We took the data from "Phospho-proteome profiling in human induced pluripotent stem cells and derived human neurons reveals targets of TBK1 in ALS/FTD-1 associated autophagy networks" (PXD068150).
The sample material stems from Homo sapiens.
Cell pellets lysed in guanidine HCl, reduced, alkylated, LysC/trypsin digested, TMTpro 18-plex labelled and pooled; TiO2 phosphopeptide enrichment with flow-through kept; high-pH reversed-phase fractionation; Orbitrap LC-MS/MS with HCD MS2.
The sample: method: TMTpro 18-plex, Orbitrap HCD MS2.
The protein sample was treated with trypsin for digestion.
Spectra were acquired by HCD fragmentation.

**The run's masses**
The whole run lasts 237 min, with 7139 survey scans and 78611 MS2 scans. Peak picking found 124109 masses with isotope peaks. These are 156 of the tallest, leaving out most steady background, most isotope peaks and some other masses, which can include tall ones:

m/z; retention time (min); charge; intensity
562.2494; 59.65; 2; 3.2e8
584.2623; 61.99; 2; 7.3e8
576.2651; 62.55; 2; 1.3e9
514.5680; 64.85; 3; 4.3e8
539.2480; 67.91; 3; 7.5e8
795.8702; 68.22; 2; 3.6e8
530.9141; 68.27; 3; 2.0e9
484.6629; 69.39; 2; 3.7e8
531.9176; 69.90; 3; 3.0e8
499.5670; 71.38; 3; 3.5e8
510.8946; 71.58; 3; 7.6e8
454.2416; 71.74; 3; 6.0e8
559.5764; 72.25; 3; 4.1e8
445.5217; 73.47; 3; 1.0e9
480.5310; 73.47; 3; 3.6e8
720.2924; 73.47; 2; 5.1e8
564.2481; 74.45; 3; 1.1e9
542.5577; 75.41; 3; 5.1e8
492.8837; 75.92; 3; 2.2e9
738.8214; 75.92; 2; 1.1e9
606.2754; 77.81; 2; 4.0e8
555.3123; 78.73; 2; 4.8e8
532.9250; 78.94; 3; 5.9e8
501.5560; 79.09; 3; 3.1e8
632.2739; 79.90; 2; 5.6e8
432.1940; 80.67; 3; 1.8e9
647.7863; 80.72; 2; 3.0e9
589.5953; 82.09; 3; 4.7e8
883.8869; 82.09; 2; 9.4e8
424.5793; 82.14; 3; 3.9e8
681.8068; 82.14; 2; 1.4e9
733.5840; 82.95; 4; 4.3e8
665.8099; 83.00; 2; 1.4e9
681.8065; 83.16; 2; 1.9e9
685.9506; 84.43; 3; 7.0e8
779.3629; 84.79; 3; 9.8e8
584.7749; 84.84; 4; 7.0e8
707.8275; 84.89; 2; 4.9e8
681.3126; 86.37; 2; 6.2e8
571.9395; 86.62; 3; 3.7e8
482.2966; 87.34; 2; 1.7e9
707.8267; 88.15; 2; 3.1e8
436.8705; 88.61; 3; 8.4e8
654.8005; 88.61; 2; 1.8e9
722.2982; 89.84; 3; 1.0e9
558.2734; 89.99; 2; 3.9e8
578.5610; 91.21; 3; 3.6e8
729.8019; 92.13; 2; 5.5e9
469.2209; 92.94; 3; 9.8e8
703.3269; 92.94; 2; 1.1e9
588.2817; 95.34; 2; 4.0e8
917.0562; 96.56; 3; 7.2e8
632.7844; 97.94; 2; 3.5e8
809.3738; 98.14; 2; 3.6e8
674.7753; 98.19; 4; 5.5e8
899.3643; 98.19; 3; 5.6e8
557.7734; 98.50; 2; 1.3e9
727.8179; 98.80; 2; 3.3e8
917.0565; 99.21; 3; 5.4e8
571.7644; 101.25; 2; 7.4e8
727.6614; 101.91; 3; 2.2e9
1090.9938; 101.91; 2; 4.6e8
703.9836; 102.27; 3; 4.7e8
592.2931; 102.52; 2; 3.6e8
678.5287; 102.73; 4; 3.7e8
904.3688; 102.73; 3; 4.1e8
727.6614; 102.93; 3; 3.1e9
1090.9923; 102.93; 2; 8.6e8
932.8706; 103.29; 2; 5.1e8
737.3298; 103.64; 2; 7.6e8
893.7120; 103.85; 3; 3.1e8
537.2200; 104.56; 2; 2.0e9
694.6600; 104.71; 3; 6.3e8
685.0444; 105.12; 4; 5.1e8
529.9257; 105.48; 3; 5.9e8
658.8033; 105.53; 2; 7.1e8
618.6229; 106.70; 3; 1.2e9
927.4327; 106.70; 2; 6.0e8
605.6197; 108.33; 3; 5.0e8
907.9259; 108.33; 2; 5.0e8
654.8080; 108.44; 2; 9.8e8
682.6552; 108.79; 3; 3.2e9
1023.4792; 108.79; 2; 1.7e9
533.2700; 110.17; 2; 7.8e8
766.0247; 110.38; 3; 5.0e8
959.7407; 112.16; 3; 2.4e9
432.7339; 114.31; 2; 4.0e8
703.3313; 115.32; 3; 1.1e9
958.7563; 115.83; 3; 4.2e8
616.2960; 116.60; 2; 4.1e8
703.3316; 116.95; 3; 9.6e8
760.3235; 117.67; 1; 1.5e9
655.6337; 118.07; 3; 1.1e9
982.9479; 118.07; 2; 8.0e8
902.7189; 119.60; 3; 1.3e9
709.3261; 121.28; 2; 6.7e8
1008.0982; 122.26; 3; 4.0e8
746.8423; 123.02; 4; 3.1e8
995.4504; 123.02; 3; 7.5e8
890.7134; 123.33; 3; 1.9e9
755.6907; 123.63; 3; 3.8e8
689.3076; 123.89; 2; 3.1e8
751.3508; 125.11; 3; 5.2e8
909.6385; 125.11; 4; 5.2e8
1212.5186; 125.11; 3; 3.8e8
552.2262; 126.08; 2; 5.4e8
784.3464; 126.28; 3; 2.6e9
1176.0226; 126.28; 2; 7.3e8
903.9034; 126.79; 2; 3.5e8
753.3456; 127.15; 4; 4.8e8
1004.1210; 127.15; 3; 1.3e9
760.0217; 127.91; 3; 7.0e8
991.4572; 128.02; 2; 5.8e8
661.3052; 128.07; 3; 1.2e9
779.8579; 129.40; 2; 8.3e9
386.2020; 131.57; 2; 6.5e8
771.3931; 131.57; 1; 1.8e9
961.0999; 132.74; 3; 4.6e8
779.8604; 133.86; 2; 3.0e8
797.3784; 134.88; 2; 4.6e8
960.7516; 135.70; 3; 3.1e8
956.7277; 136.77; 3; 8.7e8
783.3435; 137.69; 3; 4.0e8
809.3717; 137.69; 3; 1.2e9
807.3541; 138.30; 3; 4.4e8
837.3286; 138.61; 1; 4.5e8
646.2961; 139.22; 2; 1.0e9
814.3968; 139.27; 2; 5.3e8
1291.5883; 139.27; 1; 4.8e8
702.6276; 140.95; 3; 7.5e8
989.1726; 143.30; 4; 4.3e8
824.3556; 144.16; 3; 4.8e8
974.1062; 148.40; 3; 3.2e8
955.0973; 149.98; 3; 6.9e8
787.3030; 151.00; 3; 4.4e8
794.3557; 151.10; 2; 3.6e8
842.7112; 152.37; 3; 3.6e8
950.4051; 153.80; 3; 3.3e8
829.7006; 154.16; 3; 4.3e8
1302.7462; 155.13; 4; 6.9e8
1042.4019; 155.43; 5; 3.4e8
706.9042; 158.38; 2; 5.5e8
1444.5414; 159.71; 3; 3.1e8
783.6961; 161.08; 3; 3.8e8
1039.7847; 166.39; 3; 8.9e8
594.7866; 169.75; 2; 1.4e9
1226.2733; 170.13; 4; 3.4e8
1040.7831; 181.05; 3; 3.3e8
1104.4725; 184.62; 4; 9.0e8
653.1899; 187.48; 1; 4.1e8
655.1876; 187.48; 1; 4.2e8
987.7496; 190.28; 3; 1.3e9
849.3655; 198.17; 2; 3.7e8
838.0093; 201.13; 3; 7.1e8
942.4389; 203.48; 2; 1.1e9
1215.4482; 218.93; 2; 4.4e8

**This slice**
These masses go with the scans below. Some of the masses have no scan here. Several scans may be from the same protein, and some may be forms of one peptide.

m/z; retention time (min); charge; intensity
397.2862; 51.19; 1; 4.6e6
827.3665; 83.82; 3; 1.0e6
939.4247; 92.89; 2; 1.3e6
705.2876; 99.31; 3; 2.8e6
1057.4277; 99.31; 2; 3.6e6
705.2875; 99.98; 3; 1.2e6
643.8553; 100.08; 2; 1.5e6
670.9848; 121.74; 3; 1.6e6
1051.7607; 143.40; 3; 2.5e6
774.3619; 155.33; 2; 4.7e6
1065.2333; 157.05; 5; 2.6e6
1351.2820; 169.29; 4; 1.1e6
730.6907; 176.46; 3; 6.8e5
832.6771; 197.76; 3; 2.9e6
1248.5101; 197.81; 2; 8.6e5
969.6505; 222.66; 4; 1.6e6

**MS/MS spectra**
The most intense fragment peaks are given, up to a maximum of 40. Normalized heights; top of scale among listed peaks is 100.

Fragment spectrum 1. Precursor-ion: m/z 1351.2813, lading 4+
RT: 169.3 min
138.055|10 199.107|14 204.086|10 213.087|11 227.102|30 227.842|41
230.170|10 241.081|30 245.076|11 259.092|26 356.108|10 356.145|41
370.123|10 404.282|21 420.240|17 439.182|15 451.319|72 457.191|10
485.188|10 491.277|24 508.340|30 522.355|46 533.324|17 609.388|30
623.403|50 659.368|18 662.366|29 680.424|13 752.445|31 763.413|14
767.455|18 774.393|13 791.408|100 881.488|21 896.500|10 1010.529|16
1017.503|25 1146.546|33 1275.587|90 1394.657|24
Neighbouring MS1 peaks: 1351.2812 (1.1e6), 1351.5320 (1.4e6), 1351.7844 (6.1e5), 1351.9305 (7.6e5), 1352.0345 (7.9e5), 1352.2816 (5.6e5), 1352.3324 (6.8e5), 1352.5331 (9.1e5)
Interpretation: (tmtpro)-VEEEPEEEPEET(ph)AEDTTEDTEQDEDEEM(ox)DVGT(ph)DEEEETAK(tmtpro) picked at isotope +1, outside chance, 20%; or (tmtpro)-VEEEPEEEPEETAEDT(ph)TEDTEQDEDEEM(ox)DVGT(ph)DEEEETAK(tmtpro) picked at isotope +1, outside chance, 20%; or (tmtpro)-VEEEPEEEPEETAEDTT(ph)EDTEQDEDEEM(ox)DVGT(ph)DEEEETAK(tmtpro) picked at isotope +1, outside chance, 20%; or (tmtpro)-VEEEPEEEPEETAEDTTEDT(ph)EQDEDEEM(ox)DVGT(ph)DEEEETAK(tmtpro) picked at isotope +1, outside chance, 20%
Labelled peaks, taking the likeliest candidate: y1 (451.319), y2 (522.355), y3 (623.403), y4 (752.445), y5 (881.488), y6 (1010.529), b1 (404.282), b2 (533.324), b3 (662.366), b4 (791.408), b6 (1017.503), b7 (1146.546), b8 (1275.587), y10-H3PO4 (1394.657), a4 (763.413), int EP-CO (199.107), int EP (227.102), int EE-H2O (241.081), int ED (245.076), int EE (259.092), int EEP (356.145), int EEEP (485.188)

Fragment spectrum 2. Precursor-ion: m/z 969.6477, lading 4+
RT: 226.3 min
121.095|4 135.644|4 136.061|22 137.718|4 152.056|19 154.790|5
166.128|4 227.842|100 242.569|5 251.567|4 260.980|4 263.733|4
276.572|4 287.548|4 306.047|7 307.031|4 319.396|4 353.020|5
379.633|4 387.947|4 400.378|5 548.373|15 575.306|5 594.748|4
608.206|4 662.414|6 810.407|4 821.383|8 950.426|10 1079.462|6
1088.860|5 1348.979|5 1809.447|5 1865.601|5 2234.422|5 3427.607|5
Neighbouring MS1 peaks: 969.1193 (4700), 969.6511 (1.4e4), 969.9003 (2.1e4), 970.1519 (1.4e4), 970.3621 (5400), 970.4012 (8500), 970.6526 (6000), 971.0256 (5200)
Interpretation: unassigned

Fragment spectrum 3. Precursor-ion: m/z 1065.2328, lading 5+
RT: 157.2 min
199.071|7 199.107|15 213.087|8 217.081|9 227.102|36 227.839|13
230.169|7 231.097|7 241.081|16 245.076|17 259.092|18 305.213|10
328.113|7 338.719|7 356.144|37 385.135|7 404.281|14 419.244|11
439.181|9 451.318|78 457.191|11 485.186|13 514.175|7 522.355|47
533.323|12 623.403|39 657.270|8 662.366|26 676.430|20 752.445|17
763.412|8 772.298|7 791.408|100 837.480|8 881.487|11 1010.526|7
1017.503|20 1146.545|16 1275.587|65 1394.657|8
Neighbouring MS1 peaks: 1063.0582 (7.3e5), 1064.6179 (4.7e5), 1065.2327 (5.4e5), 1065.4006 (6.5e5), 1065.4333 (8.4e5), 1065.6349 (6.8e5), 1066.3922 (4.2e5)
Interpretation: (tmtpro)-VEEEPEEEPEETAEDTTEDTEQDEDEEM(ox)DVGT(ph)DEEEETAK(tmtpro) picked at isotope +1, uncertain, 50%; or (tmtpro)-VEEEPEEEPEET(ph)AEDTTEDTEQDEDEEM(ox)DVGTDEEEETAK(tmtpro) picked at isotope +1, outside chance, 10%; or (tmtpro)-VEEEPEEEPEETAEDT(ph)TEDTEQDEDEEM(ox)DVGTDEEEETAK(tmtpro) picked at isotope +1, outside chance, 10%; or (tmtpro)-VEEEPEEEPEETAEDTT(ph)EDTEQDEDEEM(ox)DVGTDEEEETAK(tmtpro) picked at isotope +1, outside chance, 10%
Labelled peaks, taking the likeliest candidate: y1 (451.318), y2 (522.355), y3 (623.403), y4 (752.445), y5 (881.487), y6 (1010.526), b1 (404.281), b2 (533.323), b3 (662.366), b4 (791.408), b6 (1017.503), b7 (1146.545), b8 (1275.587), y10-H3PO4 (1394.657), a4 (763.412), int DT-H2O (199.071), int EP-CO (199.107), int ET-H2O (213.087), int DT (217.081), int EP (227.102), int ET (231.097), int EE-H2O (241.081), int ED (245.076), int EE (259.092), int EEP (356.144), int PEET (457.191), int EEEP (485.186), int PEETAE (657.270), intact tag (305.213)

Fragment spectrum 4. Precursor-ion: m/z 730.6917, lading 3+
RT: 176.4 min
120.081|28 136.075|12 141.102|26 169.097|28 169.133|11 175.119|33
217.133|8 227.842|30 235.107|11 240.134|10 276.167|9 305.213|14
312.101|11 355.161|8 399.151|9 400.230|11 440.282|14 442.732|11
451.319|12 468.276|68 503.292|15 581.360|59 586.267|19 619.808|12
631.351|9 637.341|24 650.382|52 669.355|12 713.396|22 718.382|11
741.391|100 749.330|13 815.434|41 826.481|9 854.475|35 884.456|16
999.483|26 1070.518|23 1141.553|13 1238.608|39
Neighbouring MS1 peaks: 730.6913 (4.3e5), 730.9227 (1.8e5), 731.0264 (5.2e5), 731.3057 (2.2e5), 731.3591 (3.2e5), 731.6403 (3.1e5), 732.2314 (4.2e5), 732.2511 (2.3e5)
Interpretation: (tmtpro)-YLC(cam)IPAADS(ph)PSQNLTR, secure, 99%
Labelled peaks: y1 (175.119), y2 (276.167), y4 (503.292), y5 (631.351), y6 (718.382), y7 (815.434), b1 (468.276), b2 (581.360), b3 (741.391), b4 (854.475), y8-H3PO4 (884.456), y8-H3PO4++ (442.732), y9-H3PO4 (999.483), y10-H3PO4 (1070.518), y11-H3PO4 (1141.553), y12-H3PO4 (1238.608), y12-H3PO4++ (619.808), a1 (440.282), a3 (713.396), a4 (826.481), int PA-CO (141.102), int PA (169.097), int PAA (240.134), int PAAD (355.161), Imm-Y (136.075), intact tag (305.213)

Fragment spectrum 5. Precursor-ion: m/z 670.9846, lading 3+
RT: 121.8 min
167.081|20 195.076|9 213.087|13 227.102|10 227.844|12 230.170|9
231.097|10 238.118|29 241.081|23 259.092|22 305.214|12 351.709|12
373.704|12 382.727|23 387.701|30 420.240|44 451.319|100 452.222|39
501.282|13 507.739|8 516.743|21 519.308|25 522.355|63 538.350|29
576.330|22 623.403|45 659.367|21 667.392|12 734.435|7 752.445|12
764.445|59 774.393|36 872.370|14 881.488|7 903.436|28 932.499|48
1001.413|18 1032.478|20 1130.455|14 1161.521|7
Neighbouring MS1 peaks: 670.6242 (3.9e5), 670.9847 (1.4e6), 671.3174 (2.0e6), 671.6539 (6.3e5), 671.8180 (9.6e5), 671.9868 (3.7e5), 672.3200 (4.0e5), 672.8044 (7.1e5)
Interpretation: (tmtpro)-DVGT(ph)DEEEETAK(tmtpro), secure, 99%
Labelled peaks: y1 (451.319), y2 (522.355), y3 (623.403), y4 (752.445), y5 (881.488), b1 (420.240), b2 (519.308), b3 (576.330), b5 (872.370), b6 (1001.413), b7 (1130.455), y4-H2O (734.435), b4-H3PO4 (659.367), b5-H3PO4 (774.393), b6-H3PO4 (903.436), b7-H3PO4 (1032.478), b8-H3PO4 (1161.521), int ET-H2O (213.087), int ET (231.097), int EE-H2O (241.081), int EE (259.092), intact tag (305.214)

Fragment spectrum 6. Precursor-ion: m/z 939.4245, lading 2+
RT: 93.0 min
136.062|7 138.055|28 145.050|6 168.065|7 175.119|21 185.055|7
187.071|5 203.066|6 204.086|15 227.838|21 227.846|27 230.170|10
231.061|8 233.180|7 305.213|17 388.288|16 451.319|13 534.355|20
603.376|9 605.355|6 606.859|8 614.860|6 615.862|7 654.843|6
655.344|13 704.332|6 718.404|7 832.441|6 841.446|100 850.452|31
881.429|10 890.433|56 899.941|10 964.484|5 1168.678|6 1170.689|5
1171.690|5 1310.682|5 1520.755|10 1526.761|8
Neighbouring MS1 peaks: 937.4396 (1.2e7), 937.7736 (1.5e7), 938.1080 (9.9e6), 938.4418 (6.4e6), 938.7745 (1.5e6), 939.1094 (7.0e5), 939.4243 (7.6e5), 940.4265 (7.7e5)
Interpretation: no reliable match

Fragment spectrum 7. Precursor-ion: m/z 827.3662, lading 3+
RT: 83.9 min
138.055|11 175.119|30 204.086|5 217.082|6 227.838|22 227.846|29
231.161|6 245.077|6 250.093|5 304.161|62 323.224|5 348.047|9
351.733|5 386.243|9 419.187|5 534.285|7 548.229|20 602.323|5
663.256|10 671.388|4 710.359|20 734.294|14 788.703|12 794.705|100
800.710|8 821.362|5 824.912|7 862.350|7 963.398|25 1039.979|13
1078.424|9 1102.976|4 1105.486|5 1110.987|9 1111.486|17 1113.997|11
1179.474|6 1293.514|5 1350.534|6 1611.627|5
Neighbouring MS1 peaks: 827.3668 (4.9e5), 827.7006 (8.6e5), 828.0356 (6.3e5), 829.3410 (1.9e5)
Interpretation: (tmtpro)-RQLS(ph)SSSGNTDTQADEDER, probable, 95%
Labelled peaks: y1 (175.119), y2 (304.161), y3 (419.187), y4 (548.229), y5 (663.256), y6 (734.294), y7 (862.350), y8 (963.398), y9 (1078.424), y10 (1179.474), y11 (1293.514), y12 (1350.534), y15 (1611.627), b1++ (231.161), b3++ (351.733), b4-H3PO4++ (386.243), b9-H3PO4++ (602.323), b11-H3PO4++ (710.359), b13-H3PO4++ (824.912), b17-H3PO4++ (1039.979), precursor-H3PO4+++ (794.705), precursor-H2O+++ (821.362), int TD (217.082), int DE (245.077)

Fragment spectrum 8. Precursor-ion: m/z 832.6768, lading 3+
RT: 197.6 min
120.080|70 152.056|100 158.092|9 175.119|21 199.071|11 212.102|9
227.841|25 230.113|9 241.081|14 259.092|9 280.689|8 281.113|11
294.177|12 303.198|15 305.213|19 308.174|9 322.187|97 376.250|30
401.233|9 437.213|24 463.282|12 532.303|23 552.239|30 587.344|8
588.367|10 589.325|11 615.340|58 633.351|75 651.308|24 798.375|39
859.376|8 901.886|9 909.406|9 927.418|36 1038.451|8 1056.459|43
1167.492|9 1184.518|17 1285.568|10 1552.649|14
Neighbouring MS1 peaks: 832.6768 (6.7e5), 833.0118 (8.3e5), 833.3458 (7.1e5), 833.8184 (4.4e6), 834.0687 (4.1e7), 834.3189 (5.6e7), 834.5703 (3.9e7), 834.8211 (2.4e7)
Interpretation: (tmtpro)-ASST(ph)PSS(ph)ETQEEFVDDFR, outside chance, 25%; or (tmtpro)-ASST(ph)PS(ph)SETQEEFVDDFR, outside chance, 25%; or (tmtpro)-ASS(ph)TPSS(ph)ETQEEFVDDFR, outside chance, 20%; or (tmtpro)-ASS(ph)TPS(ph)SETQEEFVDDFR, outside chance, 20%
Labelled peaks, taking the likeliest candidate: y1 (175.119), y2 (322.187), y3 (437.213), y4 (552.239), y5 (651.308), y6 (798.375), y7 (927.418), y8 (1056.459), y9 (1184.518), y10 (1285.568), b1 (376.250), b2 (463.282), y1-NH3 (158.092), y7-H2O (909.406), y8-H2O (1038.451), y9-NH3 (1167.492), b3-H2O (532.303), b4-H3PO4 (633.351), int TQ-H2O (212.102), int TQ (230.113), int EE-H2O (241.081), int EE (259.092), Imm-F (120.080), intact tag (305.213)

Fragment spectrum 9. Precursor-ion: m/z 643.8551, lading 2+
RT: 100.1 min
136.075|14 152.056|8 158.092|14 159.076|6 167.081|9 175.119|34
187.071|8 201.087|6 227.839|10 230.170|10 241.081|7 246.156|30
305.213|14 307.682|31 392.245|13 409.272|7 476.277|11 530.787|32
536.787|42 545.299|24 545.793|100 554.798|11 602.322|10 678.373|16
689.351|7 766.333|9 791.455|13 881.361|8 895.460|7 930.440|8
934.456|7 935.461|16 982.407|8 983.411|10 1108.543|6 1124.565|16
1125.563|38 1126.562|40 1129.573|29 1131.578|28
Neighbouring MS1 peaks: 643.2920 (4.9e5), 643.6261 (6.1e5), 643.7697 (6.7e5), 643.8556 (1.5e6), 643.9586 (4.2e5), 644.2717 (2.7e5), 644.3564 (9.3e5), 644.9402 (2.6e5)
Interpretation: (tmtpro)-SAGSALYASR, probable, 90%
Labelled peaks: y1 (175.119), y9 (895.460), b1 (392.245), b5 (678.373), b6 (791.455), y1-NH3 (158.092), Imm-Y (136.075), intact tag (305.213)

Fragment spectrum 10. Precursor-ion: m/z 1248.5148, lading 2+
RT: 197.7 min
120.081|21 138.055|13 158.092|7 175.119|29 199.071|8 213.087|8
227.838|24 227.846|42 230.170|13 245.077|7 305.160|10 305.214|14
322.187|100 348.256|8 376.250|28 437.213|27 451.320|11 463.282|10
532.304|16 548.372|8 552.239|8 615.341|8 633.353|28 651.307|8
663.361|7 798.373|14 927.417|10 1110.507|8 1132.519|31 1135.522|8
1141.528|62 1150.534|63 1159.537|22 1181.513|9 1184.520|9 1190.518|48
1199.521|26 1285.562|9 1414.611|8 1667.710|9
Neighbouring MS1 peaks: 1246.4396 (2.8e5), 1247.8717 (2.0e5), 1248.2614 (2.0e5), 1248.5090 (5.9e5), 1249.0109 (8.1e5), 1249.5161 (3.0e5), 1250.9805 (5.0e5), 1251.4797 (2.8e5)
Interpretation: (tmtpro)-ASST(ph)PSS(ph)ETQEEFVDDFR, outside chance, 30%; or (tmtpro)-ASS(ph)TPSS(ph)ETQEEFVDDFR, outside chance, 30%; or (tmtpro)-ASS(ph)TPS(ph)SETQEEFVDDFR, outside chance, 20%; or (tmtpro)-ASST(ph)PS(ph)SETQEEFVDDFR, outside chance, 20%
Labelled peaks, taking the likeliest candidate: y1 (175.119), y2 (322.187), y3 (437.213), y4 (552.239), y5 (651.307), y6 (798.373), y7 (927.417), y9 (1184.520), y10 (1285.562), y11 (1414.611), b1 (376.250), b2 (463.282), y1-NH3 (158.092), y2-NH3 (305.160), y14-H3PO4 (1667.710), b3-H2O (532.304), b4-H3PO4 (633.353), a1 (348.256), precursor-H3PO4++ (1199.521), Imm-F (120.081), intact tag (305.214)

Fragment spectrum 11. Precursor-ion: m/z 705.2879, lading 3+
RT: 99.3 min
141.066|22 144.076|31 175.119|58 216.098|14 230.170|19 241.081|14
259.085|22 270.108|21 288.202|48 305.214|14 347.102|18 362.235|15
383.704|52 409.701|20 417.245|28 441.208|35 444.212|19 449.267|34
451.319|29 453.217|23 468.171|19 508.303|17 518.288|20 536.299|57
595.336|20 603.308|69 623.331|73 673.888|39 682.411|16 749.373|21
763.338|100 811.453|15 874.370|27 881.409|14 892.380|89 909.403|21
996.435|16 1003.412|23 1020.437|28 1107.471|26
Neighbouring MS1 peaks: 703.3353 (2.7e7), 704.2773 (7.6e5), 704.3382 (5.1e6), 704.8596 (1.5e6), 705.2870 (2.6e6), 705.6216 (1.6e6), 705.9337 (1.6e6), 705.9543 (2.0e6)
Interpretation: (tmtpro)-GSSSGS(ph)C(cam)SQEC(cam)GEELR, probable, 90%; or (tmtpro)-GSSS(ph)GSC(cam)SQEC(cam)GEELR, outside chance, 5%
Labelled peaks, taking the likeliest candidate: y1 (175.119), y2 (288.202), y3 (417.245), y5 (603.308), y6 (763.338), y7 (892.380), y8 (1020.437), y9 (1107.471), b1 (362.235), b2 (449.267), b3 (536.299), b4 (623.331), y7-H2O (874.370), y8-NH3 (1003.412), b3-H2O (518.288), b6-H3PO4 (749.373), b7-H3PO4 (909.403), b8-H3PO4 (996.435), a3 (508.303), a4 (595.336), int SQ (216.098), int EC(cam)G (347.102), intact tag (305.214)

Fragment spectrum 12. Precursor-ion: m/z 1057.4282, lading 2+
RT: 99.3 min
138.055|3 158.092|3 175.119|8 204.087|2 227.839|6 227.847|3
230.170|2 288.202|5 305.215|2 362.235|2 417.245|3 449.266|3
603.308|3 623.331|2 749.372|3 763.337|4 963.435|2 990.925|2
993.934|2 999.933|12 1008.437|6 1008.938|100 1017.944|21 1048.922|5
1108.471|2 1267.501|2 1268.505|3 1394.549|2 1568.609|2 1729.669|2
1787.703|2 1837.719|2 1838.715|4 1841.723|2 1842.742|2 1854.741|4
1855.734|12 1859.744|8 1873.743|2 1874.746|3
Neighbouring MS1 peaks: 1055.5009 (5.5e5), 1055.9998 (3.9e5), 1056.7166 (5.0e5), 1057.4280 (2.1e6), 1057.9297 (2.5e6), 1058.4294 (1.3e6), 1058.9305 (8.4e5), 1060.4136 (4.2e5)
The same neutral mass as scan 11, in a different charge state and at about the same time. Recurring here: scan 11's b1, b2, b4, y1, y2, y3, y5 and y6.
Interpretation: (tmtpro)-GSSSGS(ph)C(cam)SQEC(cam)GEELR, probable, 85%
Labelled peaks: y1 (175.119), y2 (288.202), y3 (417.245), y5 (603.308), y6 (763.337), y10 (1267.501), b1 (362.235), b2 (449.266), b4 (623.331), y1-NH3 (158.092), b6-H3PO4 (749.372), precursor-H3PO4++ (1008.437), precursor-NH3++ (1048.922), intact tag (305.215), y10 isotope (1268.505)

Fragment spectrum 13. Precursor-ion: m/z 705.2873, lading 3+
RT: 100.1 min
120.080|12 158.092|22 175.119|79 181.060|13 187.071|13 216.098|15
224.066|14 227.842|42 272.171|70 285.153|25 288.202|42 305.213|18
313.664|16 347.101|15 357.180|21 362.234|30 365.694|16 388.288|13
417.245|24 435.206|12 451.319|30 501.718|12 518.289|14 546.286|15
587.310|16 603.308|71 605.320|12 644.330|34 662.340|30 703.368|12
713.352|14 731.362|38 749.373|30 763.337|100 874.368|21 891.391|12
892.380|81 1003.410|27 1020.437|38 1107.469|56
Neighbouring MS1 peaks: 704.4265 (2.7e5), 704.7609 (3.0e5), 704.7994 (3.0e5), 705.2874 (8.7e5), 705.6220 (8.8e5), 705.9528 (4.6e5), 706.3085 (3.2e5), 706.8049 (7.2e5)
Interpretation: (tmtpro)-GSS(ph)SGSC(cam)SQEC(cam)GEELR, outside chance, 35%; or (tmtpro)-GS(ph)SSGSC(cam)SQEC(cam)GEELR, outside chance, 30%; or (tmtpro)-GSSS(ph)GSC(cam)SQEC(cam)GEELR, outside chance, 20%; or (tmtpro)-GSSSGS(ph)C(cam)SQEC(cam)GEELR, outside chance, 10%
Labelled peaks, taking the likeliest candidate: y1 (175.119), y2 (288.202), y3 (417.245), y4 (546.286), y5 (603.308), y6 (763.337), y7 (892.380), y8 (1020.437), y9 (1107.469), b1 (362.234), y1-NH3 (158.092), y7-H2O (874.368), y8-NH3 (1003.410), y8-H2O++ (501.718), b3-H3PO4 (518.289), b4-H3PO4 (605.320), b5-H3PO4 (662.340), b6-H3PO4 (749.373), int GE (187.071), int SQ (216.098), int EC(cam)G (347.101), intact tag (305.213)

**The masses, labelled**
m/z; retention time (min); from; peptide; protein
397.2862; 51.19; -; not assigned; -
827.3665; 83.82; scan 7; (tmtpro)-RQLS(ph)SSSGNTDTQADEDER; CLIP1
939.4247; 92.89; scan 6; not assigned; -
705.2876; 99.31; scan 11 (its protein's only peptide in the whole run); (tmtpro)-GSSSGS(ph)C(cam)SQEC(cam)GEELR (site uncertain); TBC1D8 (rests on one peptide)
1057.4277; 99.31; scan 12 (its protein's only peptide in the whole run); (tmtpro)-GSSSGS(ph)C(cam)SQEC(cam)GEELR; TBC1D8 (rests on one peptide)
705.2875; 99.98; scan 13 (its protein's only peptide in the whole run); (tmtpro)-GSS(ph)SGSC(cam)SQEC(cam)GEELR (site uncertain); TBC1D8 (rests on one peptide)
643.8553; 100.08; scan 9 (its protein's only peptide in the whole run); (tmtpro)-SAGSALYASR; GMPPA (rests on one peptide)
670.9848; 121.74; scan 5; (tmtpro)-DVGT(ph)DEEEETAK(tmtpro); HSP90B1
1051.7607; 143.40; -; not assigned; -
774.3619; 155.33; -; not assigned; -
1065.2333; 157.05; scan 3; (tmtpro)-VEEEPEEEPEETAEDTTEDTEQDEDEEM(ox)DVGT(ph)DEEEETAK(tmtpro) picked at isotope +1 (uncertain); HSP90B1, if the peptide is right
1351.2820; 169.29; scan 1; (tmtpro)-VEEEPEEEPEET(ph)AEDTTEDTEQDEDEEM(ox)DVGT(ph)DEEEETAK(tmtpro) picked at isotope +1 (only a guess); HSP90B1, if the peptide is right
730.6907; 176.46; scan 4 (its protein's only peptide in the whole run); (tmtpro)-YLC(cam)IPAADS(ph)PSQNLTR; DUSP22 (rests on one peptide)
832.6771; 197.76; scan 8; (tmtpro)-ASST(ph)PSS(ph)ETQEEFVDDFR (site uncertain); CLIP1
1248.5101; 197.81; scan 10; (tmtpro)-ASST(ph)PSS(ph)ETQEEFVDDFR (site uncertain); CLIP1
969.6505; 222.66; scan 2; not assigned; -

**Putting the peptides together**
- Scans 7, 8 and 10: 2 peptides of CAP-Gly domain-containing linker protein 1 (CLIP1, P30622). These scans cover residues 42-59 and 1299-1317 of its 1438 residues.